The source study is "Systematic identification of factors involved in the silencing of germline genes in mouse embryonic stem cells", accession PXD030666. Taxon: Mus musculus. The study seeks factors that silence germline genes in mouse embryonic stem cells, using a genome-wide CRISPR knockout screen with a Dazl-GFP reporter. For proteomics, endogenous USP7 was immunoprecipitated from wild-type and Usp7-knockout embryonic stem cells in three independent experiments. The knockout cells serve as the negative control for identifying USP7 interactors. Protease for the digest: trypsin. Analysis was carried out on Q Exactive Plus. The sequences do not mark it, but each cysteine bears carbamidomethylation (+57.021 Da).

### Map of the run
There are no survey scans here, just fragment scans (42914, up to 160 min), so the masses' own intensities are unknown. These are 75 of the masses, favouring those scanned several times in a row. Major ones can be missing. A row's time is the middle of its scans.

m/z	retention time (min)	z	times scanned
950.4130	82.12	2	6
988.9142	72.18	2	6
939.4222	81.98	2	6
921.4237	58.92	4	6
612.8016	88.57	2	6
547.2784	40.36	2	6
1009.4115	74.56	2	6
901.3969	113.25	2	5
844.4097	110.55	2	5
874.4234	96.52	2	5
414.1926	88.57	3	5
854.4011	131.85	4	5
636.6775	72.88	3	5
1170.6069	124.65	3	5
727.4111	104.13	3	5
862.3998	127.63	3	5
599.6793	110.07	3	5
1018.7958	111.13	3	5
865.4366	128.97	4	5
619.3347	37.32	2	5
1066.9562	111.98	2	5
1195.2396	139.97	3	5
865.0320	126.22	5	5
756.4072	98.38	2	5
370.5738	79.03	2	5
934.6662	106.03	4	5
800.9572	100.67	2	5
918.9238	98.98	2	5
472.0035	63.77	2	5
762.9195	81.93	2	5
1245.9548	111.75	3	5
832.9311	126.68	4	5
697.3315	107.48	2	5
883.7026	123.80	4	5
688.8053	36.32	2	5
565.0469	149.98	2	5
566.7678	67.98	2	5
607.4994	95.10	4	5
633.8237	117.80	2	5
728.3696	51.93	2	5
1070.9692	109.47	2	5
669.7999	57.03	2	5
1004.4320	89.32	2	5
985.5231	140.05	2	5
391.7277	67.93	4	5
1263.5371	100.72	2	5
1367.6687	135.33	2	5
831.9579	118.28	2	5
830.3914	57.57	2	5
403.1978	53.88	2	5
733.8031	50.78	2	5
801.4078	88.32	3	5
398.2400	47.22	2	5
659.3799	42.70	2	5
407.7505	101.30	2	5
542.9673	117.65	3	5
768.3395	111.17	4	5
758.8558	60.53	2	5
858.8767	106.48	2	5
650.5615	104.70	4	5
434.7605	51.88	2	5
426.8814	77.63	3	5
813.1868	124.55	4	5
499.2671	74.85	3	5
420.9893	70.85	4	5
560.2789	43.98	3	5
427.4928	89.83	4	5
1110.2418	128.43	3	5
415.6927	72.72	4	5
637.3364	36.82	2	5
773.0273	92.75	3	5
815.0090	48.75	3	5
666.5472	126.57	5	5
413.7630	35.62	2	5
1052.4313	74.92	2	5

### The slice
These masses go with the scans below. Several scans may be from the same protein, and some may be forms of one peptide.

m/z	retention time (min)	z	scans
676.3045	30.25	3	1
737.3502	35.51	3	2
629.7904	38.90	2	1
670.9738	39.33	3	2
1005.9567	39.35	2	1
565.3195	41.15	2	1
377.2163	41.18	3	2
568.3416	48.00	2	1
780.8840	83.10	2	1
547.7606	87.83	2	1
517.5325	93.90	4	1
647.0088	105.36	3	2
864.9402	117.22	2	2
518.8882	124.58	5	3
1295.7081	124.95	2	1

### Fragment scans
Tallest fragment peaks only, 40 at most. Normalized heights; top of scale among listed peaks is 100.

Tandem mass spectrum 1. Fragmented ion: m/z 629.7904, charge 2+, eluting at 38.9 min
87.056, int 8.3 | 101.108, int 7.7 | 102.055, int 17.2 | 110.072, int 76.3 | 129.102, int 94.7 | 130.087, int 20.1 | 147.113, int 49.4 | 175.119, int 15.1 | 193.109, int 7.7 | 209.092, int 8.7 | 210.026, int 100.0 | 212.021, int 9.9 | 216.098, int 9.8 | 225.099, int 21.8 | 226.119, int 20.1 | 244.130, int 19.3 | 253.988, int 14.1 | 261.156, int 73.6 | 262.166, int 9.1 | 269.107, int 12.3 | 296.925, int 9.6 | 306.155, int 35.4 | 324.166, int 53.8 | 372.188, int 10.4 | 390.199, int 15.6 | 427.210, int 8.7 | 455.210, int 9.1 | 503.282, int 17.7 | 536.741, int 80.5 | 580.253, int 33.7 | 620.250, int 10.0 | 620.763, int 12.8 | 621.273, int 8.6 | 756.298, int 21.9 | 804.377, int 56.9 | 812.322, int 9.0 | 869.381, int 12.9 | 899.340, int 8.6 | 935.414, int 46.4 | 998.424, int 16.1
First choice: VSHMGEDLENK (high, 99%)
Peak identities:
87.056, int 8.3 "Imm-N" | 101.108, int 7.7 "Imm-K" | 102.055, int 17.2 "Imm-E" | 110.072, int 76.3 "Imm-H" | 129.102, int 94.7 "y1-H2O+" | 130.087, int 20.1 "y1-NH3+" | 147.113, int 49.4 "y1+" | 175.119, int 15.1 "unknown" | 193.109, int 7.7 "unknown" | 209.092, int 8.7 "unknown" | 210.026, int 100.0 "unknown" | 212.021, int 9.9 "unknown" | 216.098, int 9.8 "unknown" | 225.099, int 21.8 "internal-SH" | 226.119, int 20.1 "unknown" | 244.130, int 19.3 "y2-NH3+" | 253.988, int 14.1 "unknown" | 261.156, int 73.6 "y2+" | 262.166, int 9.1 "unknown" | 269.107, int 12.3 "internal-HM" | 296.925, int 9.6 "unknown" | 306.155, int 35.4 "b3-H2O+" | 324.166, int 53.8 "b3+" | 372.188, int 10.4 "y3-H2O+" | 390.199, int 15.6 "y3+" | 427.210, int 8.7 "a4+" | 455.210, int 9.1 "b4+" | 503.282, int 17.7 "y4+" | 536.741, int 80.5 "y9++" | 580.253, int 33.7 "y10++" | 620.250, int 10.0 "unknown" | 620.763, int 12.8 "unknown" | 621.273, int 8.6 "precursor-NH3++" | 756.298, int 21.9 "b7+" | 804.377, int 56.9 "y7+" | 812.322, int 9.0 "unknown" | 869.381, int 12.9 "b8+" | 899.340, int 8.6 "unknown" | 935.414, int 46.4 "y8+" | 998.424, int 16.1 "b9+"

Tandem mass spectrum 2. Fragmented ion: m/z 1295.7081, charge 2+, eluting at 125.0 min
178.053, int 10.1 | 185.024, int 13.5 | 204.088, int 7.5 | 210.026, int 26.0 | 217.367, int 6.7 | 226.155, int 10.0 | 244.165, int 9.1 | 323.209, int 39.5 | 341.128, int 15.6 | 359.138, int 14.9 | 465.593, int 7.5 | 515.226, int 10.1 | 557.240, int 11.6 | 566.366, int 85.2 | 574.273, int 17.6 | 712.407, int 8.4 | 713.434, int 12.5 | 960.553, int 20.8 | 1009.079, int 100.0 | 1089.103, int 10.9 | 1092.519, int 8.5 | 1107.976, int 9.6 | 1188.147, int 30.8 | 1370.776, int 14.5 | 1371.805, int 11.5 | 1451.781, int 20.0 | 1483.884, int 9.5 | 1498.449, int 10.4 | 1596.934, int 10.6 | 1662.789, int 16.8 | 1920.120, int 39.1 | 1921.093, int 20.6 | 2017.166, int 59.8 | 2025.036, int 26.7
First choice: SKPTCPPPELLGGPSVFIFPPKPK (fairly high, 90%)
Peak identities:
178.053, int 10.1 "unknown" | 185.024, int 13.5 "unknown" | 204.088, int 7.5 "unknown" | 210.026, int 26.0 "unknown" | 217.367, int 6.7 "unknown" | 226.155, int 10.0 "y2-H2O+" | 244.165, int 9.1 "y2+" | 323.209, int 39.5 "internal-PPK" | 341.128, int 15.6 "internal-PTC-H2O" | 359.138, int 14.9 "internal-PTC" | 465.593, int 7.5 "unknown" | 515.226, int 10.1 "unknown" | 557.240, int 11.6 "b5-NH3+" | 566.366, int 85.2 "y5+" | 574.273, int 17.6 "b5+" | 712.407, int 8.4 "unknown" | 713.434, int 12.5 "y6+" | 960.553, int 20.8 "y18++" | 1009.079, int 100.0 "y19++" | 1089.103, int 10.9 "y20++" | 1092.519, int 8.5 "unknown" | 1107.976, int 9.6 "unknown" | 1188.147, int 30.8 "y22++" | 1370.776, int 14.5 "y13+" | 1371.805, int 11.5 "unknown" | 1451.781, int 20.0 "unknown" | 1483.884, int 9.5 "y14+" | 1498.449, int 10.4 "unknown" | 1596.934, int 10.6 "y15+" | 1662.789, int 16.8 "unknown" | 1920.120, int 39.1 "y18+" | 1921.093, int 20.6 "unknown" | 2017.166, int 59.8 "y19+" | 2025.036, int 26.7 "b19+"

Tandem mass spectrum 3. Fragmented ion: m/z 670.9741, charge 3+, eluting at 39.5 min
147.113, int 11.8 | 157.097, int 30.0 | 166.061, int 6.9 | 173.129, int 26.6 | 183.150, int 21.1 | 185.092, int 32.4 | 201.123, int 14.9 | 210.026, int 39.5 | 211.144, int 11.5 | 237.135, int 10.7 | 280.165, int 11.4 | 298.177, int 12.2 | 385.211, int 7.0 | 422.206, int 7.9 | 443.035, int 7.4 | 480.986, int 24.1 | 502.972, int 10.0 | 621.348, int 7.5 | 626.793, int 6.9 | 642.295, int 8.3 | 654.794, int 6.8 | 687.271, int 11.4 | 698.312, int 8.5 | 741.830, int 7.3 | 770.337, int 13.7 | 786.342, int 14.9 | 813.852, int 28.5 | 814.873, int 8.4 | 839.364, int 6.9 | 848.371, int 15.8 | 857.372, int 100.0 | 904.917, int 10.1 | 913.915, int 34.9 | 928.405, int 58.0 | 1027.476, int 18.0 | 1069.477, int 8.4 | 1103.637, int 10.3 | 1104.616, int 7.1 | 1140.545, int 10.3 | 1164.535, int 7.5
First choice: SPISSGSSGSHVSGTSSSSGMK (high, 99%)
Peak identities:
147.113, int 11.8 "y1+" | 157.097, int 30.0 "a2+" | 166.061, int 6.9 "unknown" | 173.129, int 26.6 "internal-IS-CO" | 183.150, int 21.1 "internal-PI-CO" | 185.092, int 32.4 "b2+" | 201.123, int 14.9 "internal-IS" | 210.026, int 39.5 "unknown" | 211.144, int 11.5 "internal-PI" | 237.135, int 10.7 "internal-HV" | 280.165, int 11.4 "b3-H2O+" | 298.177, int 12.2 "b3+" | 385.211, int 7.0 "b4+" | 422.206, int 7.9 "y4+" | 443.035, int 7.4 "unknown" | 480.986, int 24.1 "unknown" | 502.972, int 10.0 "unknown" | 621.348, int 7.5 "unknown" | 626.793, int 6.9 "unknown" | 642.295, int 8.3 "unknown" | 654.794, int 6.8 "y14++" | 687.271, int 11.4 "unknown" | 698.312, int 8.5 "y15++" | 741.830, int 7.3 "y16++" | 770.337, int 13.7 "y17++" | 786.342, int 14.9 "unknown" | 813.852, int 28.5 "y18++" | 814.873, int 8.4 "unknown" | 839.364, int 6.9 "unknown" | 848.371, int 15.8 "y19-H2O++" | 857.372, int 100.0 "y19++" | 904.917, int 10.1 "y20-H2O++" | 913.915, int 34.9 "y20++" | 928.405, int 58.0 "y10+" | 1027.476, int 18.0 "y11+" | 1069.477, int 8.4 "unknown" | 1103.637, int 10.3 "unknown" | 1104.616, int 7.1 "unknown" | 1140.545, int 10.3 "unknown" | 1164.535, int 7.5 "y12+"

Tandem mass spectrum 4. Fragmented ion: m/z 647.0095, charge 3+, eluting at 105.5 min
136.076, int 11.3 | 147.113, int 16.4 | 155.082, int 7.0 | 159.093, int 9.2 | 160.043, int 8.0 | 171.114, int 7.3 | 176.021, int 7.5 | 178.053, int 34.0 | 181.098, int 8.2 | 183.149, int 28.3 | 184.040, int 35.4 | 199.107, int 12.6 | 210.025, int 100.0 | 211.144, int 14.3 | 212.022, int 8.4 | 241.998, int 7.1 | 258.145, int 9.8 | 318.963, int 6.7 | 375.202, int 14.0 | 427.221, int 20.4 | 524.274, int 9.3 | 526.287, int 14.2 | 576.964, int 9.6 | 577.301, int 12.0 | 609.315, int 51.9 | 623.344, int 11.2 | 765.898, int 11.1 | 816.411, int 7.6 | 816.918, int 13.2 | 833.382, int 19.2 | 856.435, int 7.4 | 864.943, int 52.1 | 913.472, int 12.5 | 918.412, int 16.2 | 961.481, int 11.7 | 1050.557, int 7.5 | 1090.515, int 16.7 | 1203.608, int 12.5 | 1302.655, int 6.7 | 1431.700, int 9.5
First choice: IPPTVEVIEKEQNWEK (high, 99%)
Peak identities:
136.076, int 11.3 "unknown" | 147.113, int 16.4 "y1+" | 155.082, int 7.0 "unknown" | 159.093, int 9.2 "Imm-W" | 160.043, int 8.0 "unknown" | 171.114, int 7.3 "unknown" | 176.021, int 7.5 "unknown" | 178.053, int 34.0 "unknown" | 181.098, int 8.2 "unknown" | 183.149, int 28.3 "a2+" | 184.040, int 35.4 "unknown" | 199.107, int 12.6 "unknown" | 210.025, int 100.0 "unknown" | 211.144, int 14.3 "b2+" | 212.022, int 8.4 "unknown" | 241.998, int 7.1 "unknown" | 258.145, int 9.8 "y2-H2O+" | 318.963, int 6.7 "unknown" | 375.202, int 14.0 "unknown" | 427.221, int 20.4 "internal-PTVE" | 524.274, int 9.3 "internal-PPTVE" | 526.287, int 14.2 "internal-PTVEV" | 576.964, int 9.6 "y14+++" | 577.301, int 12.0 "y14+++ M+1" | 609.315, int 51.9 "y15+++" | 623.344, int 11.2 "internal-PPTVEV" | 765.898, int 11.1 "y12++" | 816.411, int 7.6 "y13++" | 816.918, int 13.2 "y13++ M+1" | 833.382, int 19.2 "y6+" | 856.435, int 7.4 "y14-NH3++" | 864.943, int 52.1 "y14++" | 913.472, int 12.5 "y15++" | 918.412, int 16.2 "unknown" | 961.481, int 11.7 "y7+" | 1050.557, int 7.5 "unknown" | 1090.515, int 16.7 "y8+" | 1203.608, int 12.5 "y9+" | 1302.655, int 6.7 "y10+" | 1431.700, int 9.5 "y11+"

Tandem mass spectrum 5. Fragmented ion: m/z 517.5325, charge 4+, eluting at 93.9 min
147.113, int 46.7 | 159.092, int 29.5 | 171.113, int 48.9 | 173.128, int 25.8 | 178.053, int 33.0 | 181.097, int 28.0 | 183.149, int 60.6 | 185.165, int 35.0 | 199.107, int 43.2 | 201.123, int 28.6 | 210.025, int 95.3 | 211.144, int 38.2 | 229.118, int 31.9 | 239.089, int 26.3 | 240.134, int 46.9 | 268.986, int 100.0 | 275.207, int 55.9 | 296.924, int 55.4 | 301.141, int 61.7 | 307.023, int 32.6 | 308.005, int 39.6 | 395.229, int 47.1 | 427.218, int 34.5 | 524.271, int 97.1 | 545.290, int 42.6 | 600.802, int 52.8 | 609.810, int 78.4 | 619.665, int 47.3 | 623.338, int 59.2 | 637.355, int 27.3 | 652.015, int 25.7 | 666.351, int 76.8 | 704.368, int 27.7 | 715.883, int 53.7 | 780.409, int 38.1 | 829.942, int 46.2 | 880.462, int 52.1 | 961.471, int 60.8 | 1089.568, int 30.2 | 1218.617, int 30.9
Relative to scan 4, the neutral mass is about 128.09 Da heavier. Shared peaks include that scan's b2+ and y1+. Shifted by that mass, divided by the ion's charge: that scan's y6+ to 961.471 (y7+ here), y7+ to 1089.568 (y8+ here), y8+ to 1218.617 (y9+ here), y12++ to 829.942 (y13++ here), y13++ to 880.462 (y14++ here).
First choice: IPPTVEVIEKEQNWEKK (high, 99%)
Peak identities:
147.113, int 46.7 "y1+" | 159.092, int 29.5 "Imm-W" | 171.113, int 48.9 "internal-PT-CO" | 173.128, int 25.8 "internal-TV-CO" | 178.053, int 33.0 "unknown" | 181.097, int 28.0 "internal-PT-H2O" | 183.149, int 60.6 "a2+" | 185.165, int 35.0 "unknown" | 199.107, int 43.2 "internal-PT" | 201.123, int 28.6 "internal-TV" | 210.025, int 95.3 "unknown" | 211.144, int 38.2 "b2+" | 229.118, int 31.9 "internal-VE" | 239.089, int 26.3 "unknown" | 240.134, int 46.9 "unknown" | 268.986, int 100.0 "unknown" | 275.207, int 55.9 "y2+" | 296.924, int 55.4 "unknown" | 301.141, int 61.7 "unknown" | 307.023, int 32.6 "unknown" | 308.005, int 39.6 "unknown" | 395.229, int 47.1 "internal-PPTV" | 427.218, int 34.5 "internal-PTVE" | 524.271, int 97.1 "internal-PPTVE" | 545.290, int 42.6 "y8++" | 600.802, int 52.8 "y9-H2O++" | 609.810, int 78.4 "y9++" | 619.665, int 47.3 "y15+++" | 623.338, int 59.2 "internal-PPTVEV" | 637.355, int 27.3 "b6+" | 652.015, int 25.7 "y16+++" | 666.351, int 76.8 "y10++" | 704.368, int 27.7 "y5+" | 715.883, int 53.7 "y11++" | 780.409, int 38.1 "y12++" | 829.942, int 46.2 "y13++" | 880.462, int 52.1 "y14++" | 961.471, int 60.8 "y7+" | 1089.568, int 30.2 "y8+" | 1218.617, int 30.9 "y9+"

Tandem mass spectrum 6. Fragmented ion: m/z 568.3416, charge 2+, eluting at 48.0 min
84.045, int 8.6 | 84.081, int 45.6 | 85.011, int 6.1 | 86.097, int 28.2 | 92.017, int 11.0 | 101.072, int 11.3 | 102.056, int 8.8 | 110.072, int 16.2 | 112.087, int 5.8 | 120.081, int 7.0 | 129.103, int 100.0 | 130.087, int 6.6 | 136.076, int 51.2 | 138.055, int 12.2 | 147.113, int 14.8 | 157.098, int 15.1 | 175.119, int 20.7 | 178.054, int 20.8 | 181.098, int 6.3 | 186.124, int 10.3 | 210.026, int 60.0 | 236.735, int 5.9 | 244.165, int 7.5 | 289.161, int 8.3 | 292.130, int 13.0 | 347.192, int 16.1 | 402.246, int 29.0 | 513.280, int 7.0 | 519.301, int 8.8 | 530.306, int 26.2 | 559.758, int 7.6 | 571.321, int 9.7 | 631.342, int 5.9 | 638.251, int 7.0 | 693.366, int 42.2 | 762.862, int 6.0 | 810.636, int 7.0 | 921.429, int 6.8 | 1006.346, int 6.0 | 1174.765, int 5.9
First choice: not identified

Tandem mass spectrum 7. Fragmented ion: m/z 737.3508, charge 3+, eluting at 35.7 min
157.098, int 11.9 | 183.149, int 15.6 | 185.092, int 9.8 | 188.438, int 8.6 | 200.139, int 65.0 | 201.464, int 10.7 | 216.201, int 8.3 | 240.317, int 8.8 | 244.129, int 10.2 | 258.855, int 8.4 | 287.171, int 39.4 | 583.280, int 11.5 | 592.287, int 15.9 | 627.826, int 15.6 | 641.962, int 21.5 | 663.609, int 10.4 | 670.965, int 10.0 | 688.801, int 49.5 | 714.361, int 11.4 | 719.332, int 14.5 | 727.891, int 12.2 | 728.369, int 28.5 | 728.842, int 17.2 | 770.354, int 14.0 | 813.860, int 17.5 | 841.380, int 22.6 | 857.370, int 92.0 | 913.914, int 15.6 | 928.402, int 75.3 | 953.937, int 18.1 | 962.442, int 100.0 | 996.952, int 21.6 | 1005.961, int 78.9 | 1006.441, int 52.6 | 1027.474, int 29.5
Compared with scan 3, this peptide measures about 199.13 Da heavier. Recurring here: that scan's y10+, y11+, y17++, y18++, y19++ and y20++.
First choice: AKSPISSGSSGSHVSGTSSSSGMK (fairly high, 90%)
Peak identities:
157.098, int 11.9 "internal-SP-CO" | 183.149, int 15.6 "unknown" | 185.092, int 9.8 "internal-SP" | 188.438, int 8.6 "unknown" | 200.139, int 65.0 "b2+" | 201.464, int 10.7 "unknown" | 216.201, int 8.3 "unknown" | 240.317, int 8.8 "unknown" | 244.129, int 10.2 "internal-VSG" | 258.855, int 8.4 "unknown" | 287.171, int 39.4 "b3+" | 583.280, int 11.5 "b13-H2O++" | 592.287, int 15.9 "b13++" | 627.826, int 15.6 "unknown" | 641.962, int 21.5 "y21+++" | 663.609, int 10.4 "unknown" | 670.965, int 10.0 "unknown" | 688.801, int 49.5 "unknown" | 714.361, int 11.4 "unknown" | 719.332, int 14.5 "unknown" | 727.891, int 12.2 "unknown" | 728.369, int 28.5 "unknown" | 728.842, int 17.2 "unknown" | 770.354, int 14.0 "y17++" | 813.860, int 17.5 "y18++" | 841.380, int 22.6 "y9+" | 857.370, int 92.0 "y19++" | 913.914, int 15.6 "y20++" | 928.402, int 75.3 "y10+" | 953.937, int 18.1 "y21-NH3++" | 962.442, int 100.0 "y21++" | 996.952, int 21.6 "y22-H2O++" | 1005.961, int 78.9 "y22++" | 1006.441, int 52.6 "unknown" | 1027.474, int 29.5 "y11+"

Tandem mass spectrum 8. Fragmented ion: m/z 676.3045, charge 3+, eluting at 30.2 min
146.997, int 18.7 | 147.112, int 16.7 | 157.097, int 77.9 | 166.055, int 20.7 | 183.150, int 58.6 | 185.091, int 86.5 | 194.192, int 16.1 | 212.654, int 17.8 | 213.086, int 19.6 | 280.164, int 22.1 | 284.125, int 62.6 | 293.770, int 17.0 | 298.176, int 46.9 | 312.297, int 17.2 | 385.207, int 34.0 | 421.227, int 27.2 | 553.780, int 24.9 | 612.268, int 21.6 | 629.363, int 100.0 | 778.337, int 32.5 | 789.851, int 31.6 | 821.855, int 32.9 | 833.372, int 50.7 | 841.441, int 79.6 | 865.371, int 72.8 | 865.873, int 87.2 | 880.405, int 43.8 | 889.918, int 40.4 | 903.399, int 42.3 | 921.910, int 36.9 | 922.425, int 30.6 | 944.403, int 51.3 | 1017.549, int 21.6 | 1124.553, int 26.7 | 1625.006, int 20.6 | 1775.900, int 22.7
Compared with scan 3, this peptide measures about 15.99 Da heavier. Shared peaks include that scan's b2+, b3+, b4+ and y1+. Moved by the same mass, divided by the ion's charge: scan 3's y10+ to 944.403, y17++ to 778.337, y18++ to 821.855, y19++ to 865.371, y20++ to 921.910.
First choice: SPISSGSSGSHVSGTSSSSGM[Oxidation]K (fairly high, 90%)
Peak identities:
146.997, int 18.7 "unknown" | 147.112, int 16.7 "y1+" | 157.097, int 77.9 "a2+" | 166.055, int 20.7 "unknown" | 183.150, int 58.6 "unknown" | 185.091, int 86.5 "b2+" | 194.192, int 16.1 "unknown" | 212.654, int 17.8 "unknown" | 213.086, int 19.6 "unknown" | 280.164, int 22.1 "b3-H2O+" | 284.125, int 62.6 "unknown" | 293.770, int 17.0 "unknown" | 298.176, int 46.9 "b3+" | 312.297, int 17.2 "unknown" | 385.207, int 34.0 "b4+" | 421.227, int 27.2 "unknown" | 553.780, int 24.9 "unknown" | 612.268, int 21.6 "y6+" | 629.363, int 100.0 "unknown" | 778.337, int 32.5 "y17++" | 789.851, int 31.6 "y18-CH4SO++" | 821.855, int 32.9 "y18++" | 833.372, int 50.7 "y19-CH4SO++" | 841.441, int 79.6 "unknown" | 865.371, int 72.8 "y19++" | 865.873, int 87.2 "y19++ M+1" | 880.405, int 43.8 "y10-CH4SO+" | 889.918, int 40.4 "y20-CH4SO++" | 903.399, int 42.3 "unknown" | 921.910, int 36.9 "y20++" | 922.425, int 30.6 "unknown" | 944.403, int 51.3 "y10+" | 1017.549, int 21.6 "unknown" | 1124.553, int 26.7 "unknown" | 1625.006, int 20.6 "unknown" | 1775.900, int 22.7 "unknown"

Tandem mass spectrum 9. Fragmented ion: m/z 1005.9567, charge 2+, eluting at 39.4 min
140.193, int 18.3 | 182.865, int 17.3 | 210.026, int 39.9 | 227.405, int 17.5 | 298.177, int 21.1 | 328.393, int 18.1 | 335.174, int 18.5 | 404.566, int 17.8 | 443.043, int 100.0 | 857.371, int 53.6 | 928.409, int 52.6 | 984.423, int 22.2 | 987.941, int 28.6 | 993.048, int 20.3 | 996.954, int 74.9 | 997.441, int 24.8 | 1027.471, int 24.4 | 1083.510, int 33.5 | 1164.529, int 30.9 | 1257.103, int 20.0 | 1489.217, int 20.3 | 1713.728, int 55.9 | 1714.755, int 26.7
The same neutral mass as scan 3, in a different charge state and at about the same time. Recurring here: that scan's b3+, y10+, y11+, y12+ and y19++.
First choice: SPISSGSSGSHVSGTSSSSGMK (low, 60%)
Peak identities:
140.193, int 18.3 "unknown" | 182.865, int 17.3 "unknown" | 210.026, int 39.9 "unknown" | 227.405, int 17.5 "unknown" | 298.177, int 21.1 "b3+" | 328.393, int 18.1 "unknown" | 335.174, int 18.5 "y3+" | 404.566, int 17.8 "unknown" | 443.043, int 100.0 "unknown" | 857.371, int 53.6 "y19++" | 928.409, int 52.6 "y10+" | 984.423, int 22.2 "b11+" | 987.941, int 28.6 "unknown" | 993.048, int 20.3 "unknown" | 996.954, int 74.9 "precursor-H2O++" | 997.441, int 24.8 "precursor-NH3++" | 1027.471, int 24.4 "y11+" | 1083.510, int 33.5 "b12+" | 1164.529, int 30.9 "y12+" | 1257.103, int 20.0 "unknown" | 1489.217, int 20.3 "unknown" | 1713.728, int 55.9 "y19+" | 1714.755, int 26.7 "unknown"

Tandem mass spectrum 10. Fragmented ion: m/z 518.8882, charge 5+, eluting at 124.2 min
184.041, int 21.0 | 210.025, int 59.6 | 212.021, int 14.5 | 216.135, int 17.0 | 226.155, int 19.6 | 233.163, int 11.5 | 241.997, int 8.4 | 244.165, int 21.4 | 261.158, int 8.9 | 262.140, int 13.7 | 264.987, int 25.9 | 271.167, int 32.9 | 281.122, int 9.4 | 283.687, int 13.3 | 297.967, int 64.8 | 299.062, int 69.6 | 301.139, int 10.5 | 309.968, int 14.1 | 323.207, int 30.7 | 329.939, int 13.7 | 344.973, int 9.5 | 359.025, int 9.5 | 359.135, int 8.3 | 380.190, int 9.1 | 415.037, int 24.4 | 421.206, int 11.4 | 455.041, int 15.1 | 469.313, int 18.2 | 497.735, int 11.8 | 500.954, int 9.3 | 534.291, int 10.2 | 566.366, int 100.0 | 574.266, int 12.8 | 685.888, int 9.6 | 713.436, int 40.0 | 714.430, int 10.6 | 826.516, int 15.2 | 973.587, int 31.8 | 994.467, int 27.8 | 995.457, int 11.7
Same neutral mass as scan 2, in a different charge state. Shared peaks include that scan's b5+, y2+, y5+ and y6+.
First choice: SKPTCPPPELLGGPSVFIFPPKPK (fairly high, 90%)
Peak identities:
184.041, int 21.0 "unknown" | 210.025, int 59.6 "unknown" | 212.021, int 14.5 "unknown" | 216.135, int 17.0 "b2+" | 226.155, int 19.6 "y2-H2O+" | 233.163, int 11.5 "unknown" | 241.997, int 8.4 "unknown" | 244.165, int 21.4 "y2+" | 261.158, int 8.9 "unknown" | 262.140, int 13.7 "unknown" | 264.987, int 25.9 "unknown" | 271.167, int 32.9 "unknown" | 281.122, int 9.4 "unknown" | 283.687, int 13.3 "y5++" | 297.967, int 64.8 "unknown" | 299.062, int 69.6 "unknown" | 301.139, int 10.5 "unknown" | 309.968, int 14.1 "unknown" | 323.207, int 30.7 "internal-PPK" | 329.939, int 13.7 "unknown" | 344.973, int 9.5 "unknown" | 359.025, int 9.5 "unknown" | 359.135, int 8.3 "unknown" | 380.190, int 9.1 "unknown" | 415.037, int 24.4 "unknown" | 421.206, int 11.4 "internal-PPPE" | 455.041, int 15.1 "unknown" | 469.313, int 18.2 "y4+" | 497.735, int 11.8 "b9++" | 500.954, int 9.3 "unknown" | 534.291, int 10.2 "internal-PPPEL" | 566.366, int 100.0 "y5+" | 574.266, int 12.8 "b5+" | 685.888, int 9.6 "unknown" | 713.436, int 40.0 "y6+" | 714.430, int 10.6 "unknown" | 826.516, int 15.2 "y7+" | 973.587, int 31.8 "y8+" | 994.467, int 27.8 "b9+" | 995.457, int 11.7 "unknown"

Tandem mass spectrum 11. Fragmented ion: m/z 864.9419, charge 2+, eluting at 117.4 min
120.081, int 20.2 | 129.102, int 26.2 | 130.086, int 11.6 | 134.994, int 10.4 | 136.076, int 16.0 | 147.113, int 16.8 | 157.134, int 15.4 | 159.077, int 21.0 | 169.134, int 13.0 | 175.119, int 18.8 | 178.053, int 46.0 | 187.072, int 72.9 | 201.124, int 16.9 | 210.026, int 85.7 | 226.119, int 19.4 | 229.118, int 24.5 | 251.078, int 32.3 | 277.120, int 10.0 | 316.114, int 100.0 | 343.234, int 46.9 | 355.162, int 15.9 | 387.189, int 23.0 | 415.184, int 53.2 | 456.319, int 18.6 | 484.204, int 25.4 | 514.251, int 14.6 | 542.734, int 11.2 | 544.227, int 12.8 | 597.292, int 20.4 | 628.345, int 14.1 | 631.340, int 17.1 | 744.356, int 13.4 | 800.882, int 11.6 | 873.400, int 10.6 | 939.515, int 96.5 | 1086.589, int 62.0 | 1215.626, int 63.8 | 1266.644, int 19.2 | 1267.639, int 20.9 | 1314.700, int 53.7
First choice: GEEVVEFPQEELPVK (high, 99%)
Peak identities:
120.081, int 20.2 "Imm-F" | 129.102, int 26.2 "y1-H2O+" | 130.086, int 11.6 "y1-NH3+" | 134.994, int 10.4 "unknown" | 136.076, int 16.0 "unknown" | 147.113, int 16.8 "y1+" | 157.134, int 15.4 "unknown" | 159.077, int 21.0 "a2+" | 169.134, int 13.0 "unknown" | 175.119, int 18.8 "unknown" | 178.053, int 46.0 "unknown" | 187.072, int 72.9 "b2+" | 201.124, int 16.9 "internal-EV-CO" | 210.026, int 85.7 "unknown" | 226.119, int 19.4 "internal-PQ" | 229.118, int 24.5 "internal-EV" | 251.078, int 32.3 "unknown" | 277.120, int 10.0 "internal-EF" | 316.114, int 100.0 "b3+" | 343.234, int 46.9 "y3+" | 355.162, int 15.9 "internal-PQE" | 387.189, int 23.0 "a4+" | 415.184, int 53.2 "b4+" | 456.319, int 18.6 "y4+" | 484.204, int 25.4 "internal-PQEE" | 514.251, int 14.6 "b5+" | 542.734, int 11.2 "unknown" | 544.227, int 12.8 "unknown" | 597.292, int 20.4 "internal-PQEEL" | 628.345, int 14.1 "unknown" | 631.340, int 17.1 "unknown" | 744.356, int 13.4 "unknown" | 800.882, int 11.6 "unknown" | 873.400, int 10.6 "unknown" | 939.515, int 96.5 "y8+" | 1086.589, int 62.0 "y9+" | 1215.626, int 63.8 "y10+" | 1266.644, int 19.2 "unknown" | 1267.639, int 20.9 "unknown" | 1314.700, int 53.7 "y11+"

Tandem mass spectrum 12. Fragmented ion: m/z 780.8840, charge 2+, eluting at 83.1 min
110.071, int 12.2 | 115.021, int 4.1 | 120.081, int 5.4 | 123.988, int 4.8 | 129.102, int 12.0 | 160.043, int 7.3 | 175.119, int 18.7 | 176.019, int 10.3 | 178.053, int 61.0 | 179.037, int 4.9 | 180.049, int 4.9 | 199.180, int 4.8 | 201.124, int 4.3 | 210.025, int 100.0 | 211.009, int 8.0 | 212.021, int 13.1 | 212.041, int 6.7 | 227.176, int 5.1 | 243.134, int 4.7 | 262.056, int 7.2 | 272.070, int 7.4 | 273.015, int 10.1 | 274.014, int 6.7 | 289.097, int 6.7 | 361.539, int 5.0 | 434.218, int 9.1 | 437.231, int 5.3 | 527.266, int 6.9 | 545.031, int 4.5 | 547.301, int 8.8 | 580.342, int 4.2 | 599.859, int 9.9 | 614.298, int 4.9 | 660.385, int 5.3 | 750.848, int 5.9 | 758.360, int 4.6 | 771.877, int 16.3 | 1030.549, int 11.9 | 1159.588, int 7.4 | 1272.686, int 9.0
First choice: QCLENQQLIMQR (high, 99%)
Peak identities:
110.071, int 12.2 "unknown" | 115.021, int 4.1 "unknown" | 120.081, int 5.4 "unknown" | 123.988, int 4.8 "unknown" | 129.102, int 12.0 "unknown" | 160.043, int 7.3 "unknown" | 175.119, int 18.7 "y1+" | 176.019, int 10.3 "unknown" | 178.053, int 61.0 "unknown" | 179.037, int 4.9 "unknown" | 180.049, int 4.9 "unknown" | 199.180, int 4.8 "unknown" | 201.124, int 4.3 "unknown" | 210.025, int 100.0 "unknown" | 211.009, int 8.0 "unknown" | 212.021, int 13.1 "unknown" | 212.041, int 6.7 "unknown" | 227.176, int 5.1 "unknown" | 243.134, int 4.7 "unknown" | 262.056, int 7.2 "unknown" | 272.070, int 7.4 "b2-NH3+" | 273.015, int 10.1 "unknown" | 274.014, int 6.7 "unknown" | 289.097, int 6.7 "b2+" | 361.539, int 5.0 "unknown" | 434.218, int 9.1 "y3+" | 437.231, int 5.3 "unknown" | 527.266, int 6.9 "unknown" | 545.031, int 4.5 "unknown" | 547.301, int 8.8 "y4+" | 580.342, int 4.2 "unknown" | 599.859, int 9.9 "unknown" | 614.298, int 4.9 "unknown" | 660.385, int 5.3 "y5+" | 750.848, int 5.9 "unknown" | 758.360, int 4.6 "unknown" | 771.877, int 16.3 "precursor-H2O++" | 1030.549, int 11.9 "y8+" | 1159.588, int 7.4 "y9+" | 1272.686, int 9.0 "unknown"

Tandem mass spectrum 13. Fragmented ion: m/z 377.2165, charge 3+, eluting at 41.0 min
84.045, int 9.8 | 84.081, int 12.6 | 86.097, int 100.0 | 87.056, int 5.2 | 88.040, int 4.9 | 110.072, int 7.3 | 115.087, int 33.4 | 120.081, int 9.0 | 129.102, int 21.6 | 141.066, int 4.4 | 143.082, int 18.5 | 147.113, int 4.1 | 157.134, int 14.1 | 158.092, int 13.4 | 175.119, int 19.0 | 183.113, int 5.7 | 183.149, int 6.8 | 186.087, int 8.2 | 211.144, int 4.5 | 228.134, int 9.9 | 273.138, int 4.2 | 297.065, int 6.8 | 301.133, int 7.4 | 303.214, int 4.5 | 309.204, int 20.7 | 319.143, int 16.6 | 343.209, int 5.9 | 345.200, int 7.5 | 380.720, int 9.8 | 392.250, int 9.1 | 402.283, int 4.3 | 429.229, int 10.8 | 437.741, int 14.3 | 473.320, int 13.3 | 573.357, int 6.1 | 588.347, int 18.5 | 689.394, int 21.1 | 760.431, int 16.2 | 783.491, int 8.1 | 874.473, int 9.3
First choice: AALNATDAVKR (high, 99%)
Peak identities:
84.045, int 9.8 "unknown" | 84.081, int 12.6 "Imm-K-NH3" | 86.097, int 100.0 "Imm-L/I" | 87.056, int 5.2 "Imm-N" | 88.040, int 4.9 "Imm-D" | 110.072, int 7.3 "unknown" | 115.087, int 33.4 "a2+" | 120.081, int 9.0 "unknown" | 129.102, int 21.6 "unknown" | 141.066, int 4.4 "unknown" | 143.082, int 18.5 "b2+" | 147.113, int 4.1 "unknown" | 157.134, int 14.1 "unknown" | 158.092, int 13.4 "y1-NH3+" | 175.119, int 19.0 "y1+" | 183.113, int 5.7 "unknown" | 183.149, int 6.8 "unknown" | 186.087, int 8.2 "internal-NA" | 211.144, int 4.5 "unknown" | 228.134, int 9.9 "internal-LN" | 273.138, int 4.2 "unknown" | 297.065, int 6.8 "unknown" | 301.133, int 7.4 "unknown" | 303.214, int 4.5 "y2+" | 309.204, int 20.7 "unknown" | 319.143, int 16.6 "unknown" | 343.209, int 5.9 "unknown" | 345.200, int 7.5 "y6++" | 380.720, int 9.8 "y7++" | 392.250, int 9.1 "unknown" | 402.283, int 4.3 "y3+" | 429.229, int 10.8 "y8-NH3++" | 437.741, int 14.3 "y8++" | 473.320, int 13.3 "y4+" | 573.357, int 6.1 "unknown" | 588.347, int 18.5 "y5+" | 689.394, int 21.1 "y6+" | 760.431, int 16.2 "y7+" | 783.491, int 8.1 "unknown" | 874.473, int 9.3 "y8+"

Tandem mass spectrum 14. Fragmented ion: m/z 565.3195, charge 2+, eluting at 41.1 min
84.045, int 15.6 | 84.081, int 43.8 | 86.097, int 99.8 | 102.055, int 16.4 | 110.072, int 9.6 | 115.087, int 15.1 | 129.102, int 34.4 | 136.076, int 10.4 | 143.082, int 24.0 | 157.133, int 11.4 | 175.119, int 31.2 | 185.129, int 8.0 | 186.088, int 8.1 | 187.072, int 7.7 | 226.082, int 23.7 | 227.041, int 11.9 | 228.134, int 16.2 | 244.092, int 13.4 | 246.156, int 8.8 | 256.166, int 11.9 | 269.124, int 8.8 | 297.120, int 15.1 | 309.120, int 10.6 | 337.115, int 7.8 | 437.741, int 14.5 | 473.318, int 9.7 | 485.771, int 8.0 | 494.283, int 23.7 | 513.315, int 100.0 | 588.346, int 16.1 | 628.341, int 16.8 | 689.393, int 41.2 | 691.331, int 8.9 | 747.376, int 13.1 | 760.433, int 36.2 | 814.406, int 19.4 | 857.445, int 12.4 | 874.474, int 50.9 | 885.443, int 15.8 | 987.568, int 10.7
The same neutral mass as scan 13, at another charge and at about the same time. Recurring here: scan 13's b2+, y1+, y4+, y5+, y6+, y7+, y8+ and y8++.
First choice: AALNATDAVKR (high, 99%)
Peak identities:
84.045, int 15.6 "unknown" | 84.081, int 43.8 "Imm-K-NH3" | 86.097, int 99.8 "Imm-L/I" | 102.055, int 16.4 "unknown" | 110.072, int 9.6 "unknown" | 115.087, int 15.1 "a2+" | 129.102, int 34.4 "unknown" | 136.076, int 10.4 "unknown" | 143.082, int 24.0 "b2+" | 157.133, int 11.4 "internal-AL-CO" | 175.119, int 31.2 "y1+" | 185.129, int 8.0 "internal-AL" | 186.088, int 8.1 "internal-NA" | 187.072, int 7.7 "internal-DA" | 226.082, int 23.7 "unknown" | 227.041, int 11.9 "unknown" | 228.134, int 16.2 "internal-LN" | 244.092, int 13.4 "unknown" | 246.156, int 8.8 "unknown" | 256.166, int 11.9 "b3+" | 269.124, int 8.8 "unknown" | 297.120, int 15.1 "unknown" | 309.120, int 10.6 "unknown" | 337.115, int 7.8 "unknown" | 437.741, int 14.5 "y8++" | 473.318, int 9.7 "y4+" | 485.771, int 8.0 "y9-NH3++" | 494.283, int 23.7 "y9++" | 513.315, int 100.0 "unknown" | 588.346, int 16.1 "y5+" | 628.341, int 16.8 "unknown" | 689.393, int 41.2 "y6+" | 691.331, int 8.9 "unknown" | 747.376, int 13.1 "unknown" | 760.433, int 36.2 "y7+" | 814.406, int 19.4 "unknown" | 857.445, int 12.4 "y8-NH3+" | 874.474, int 50.9 "y8+" | 885.443, int 15.8 "unknown" | 987.568, int 10.7 "unknown"
Probably co-isolated: ENAGEDPGLAR [z=2] - b2+ = 244.092; y2+ = 246.156; y5+ = 513.315; y6+ = 628.341; y8+ = 814.406; y9+ = 885.443

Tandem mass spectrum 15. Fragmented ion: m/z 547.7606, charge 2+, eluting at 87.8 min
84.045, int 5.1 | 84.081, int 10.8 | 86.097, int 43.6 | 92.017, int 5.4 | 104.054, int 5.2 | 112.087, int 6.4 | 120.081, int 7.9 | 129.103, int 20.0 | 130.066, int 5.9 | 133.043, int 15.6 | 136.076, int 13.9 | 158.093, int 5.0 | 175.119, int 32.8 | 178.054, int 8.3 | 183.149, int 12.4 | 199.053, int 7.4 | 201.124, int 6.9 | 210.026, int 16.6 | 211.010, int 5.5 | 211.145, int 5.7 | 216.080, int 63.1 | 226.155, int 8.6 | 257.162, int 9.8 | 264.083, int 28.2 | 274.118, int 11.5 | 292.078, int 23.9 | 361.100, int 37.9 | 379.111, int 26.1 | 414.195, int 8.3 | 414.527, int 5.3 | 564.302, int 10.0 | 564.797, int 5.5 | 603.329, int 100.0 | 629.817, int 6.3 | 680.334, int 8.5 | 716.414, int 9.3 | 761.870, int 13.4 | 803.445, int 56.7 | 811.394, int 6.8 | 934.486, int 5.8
First choice: CMSIPVTMR (high, 99%)
Peak identities:
84.045, int 5.1 "unknown" | 84.081, int 10.8 "unknown" | 86.097, int 43.6 "Imm-L/I" | 92.017, int 5.4 "unknown" | 104.054, int 5.2 "Imm-M" | 112.087, int 6.4 "Imm-R-NH3" | 120.081, int 7.9 "unknown" | 129.103, int 20.0 "unknown" | 130.066, int 5.9 "unknown" | 133.043, int 15.6 "a1+" | 136.076, int 13.9 "unknown" | 158.093, int 5.0 "y1-NH3+" | 175.119, int 32.8 "y1+" | 178.054, int 8.3 "unknown" | 183.149, int 12.4 "internal-IP-CO" | 199.053, int 7.4 "unknown" | 201.124, int 6.9 "internal-SI" | 210.026, int 16.6 "unknown" | 211.010, int 5.5 "unknown" | 211.145, int 5.7 "internal-IP" | 216.080, int 63.1 "unknown" | 226.155, int 8.6 "unknown" | 257.162, int 9.8 "unknown" | 264.083, int 28.2 "a2+" | 274.118, int 11.5 "unknown" | 292.078, int 23.9 "b2+" | 361.100, int 37.9 "b3-H2O+" | 379.111, int 26.1 "b3+" | 414.195, int 8.3 "unknown" | 414.527, int 5.3 "unknown" | 564.302, int 10.0 "unknown" | 564.797, int 5.5 "unknown" | 603.329, int 100.0 "y5+" | 629.817, int 6.3 "unknown" | 680.334, int 8.5 "unknown" | 716.414, int 9.3 "y6+" | 761.870, int 13.4 "unknown" | 803.445, int 56.7 "y7+" | 811.394, int 6.8 "unknown" | 934.486, int 5.8 "y8+"

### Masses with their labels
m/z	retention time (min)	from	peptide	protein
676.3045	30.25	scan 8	SPISSGSSGSHVSGTSSSSGM[Oxidation]K	Med1
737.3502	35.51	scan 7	AKSPISSGSSGSHVSGTSSSSGMK	Med1
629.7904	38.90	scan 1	VSHMGEDLENK	Spice1
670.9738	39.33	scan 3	SPISSGSSGSHVSGTSSSSGMK	Med1
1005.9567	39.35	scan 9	SPISSGSSGSHVSGTSSSSGMK (uncertain)	Med1, if the peptide is right
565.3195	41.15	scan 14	AALNATDAVKR	Spice1
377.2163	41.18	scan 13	AALNATDAVKR	Spice1
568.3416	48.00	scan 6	no label	-
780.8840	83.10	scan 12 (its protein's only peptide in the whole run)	QCLENQQLIMQR	Poc1a (rests on one peptide)
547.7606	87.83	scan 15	CMSIPVTMR	Med1
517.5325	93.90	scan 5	IPPTVEVIEKEQNWEKK	Spice1
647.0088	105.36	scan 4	IPPTVEVIEKEQNWEK	Spice1
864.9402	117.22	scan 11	GEEVVEFPQEELPVK	Spice1
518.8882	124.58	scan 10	SKPTCPPPELLGGPSVFIFPPKPK	-
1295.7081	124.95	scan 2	SKPTCPPPELLGGPSVFIFPPKPK	-

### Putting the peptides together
- Scans 1, 4, 5, 11, 13 and 14: 5 peptides of Spindle and centriole-associated protein 1 (Spice1, Q8C804). These scans cover residues 252-262, 498-512, 570-586 and 610-620 of its 860 residues.
- Scans 3, 7, 8 and 15: 3 peptides of Mediator of RNA polymerase II transcription subunit 1 (Med1, Q925J9). These scans cover residues 501-509 and 1223-1246 of its 1575 residues. Scan 9 may belong here too.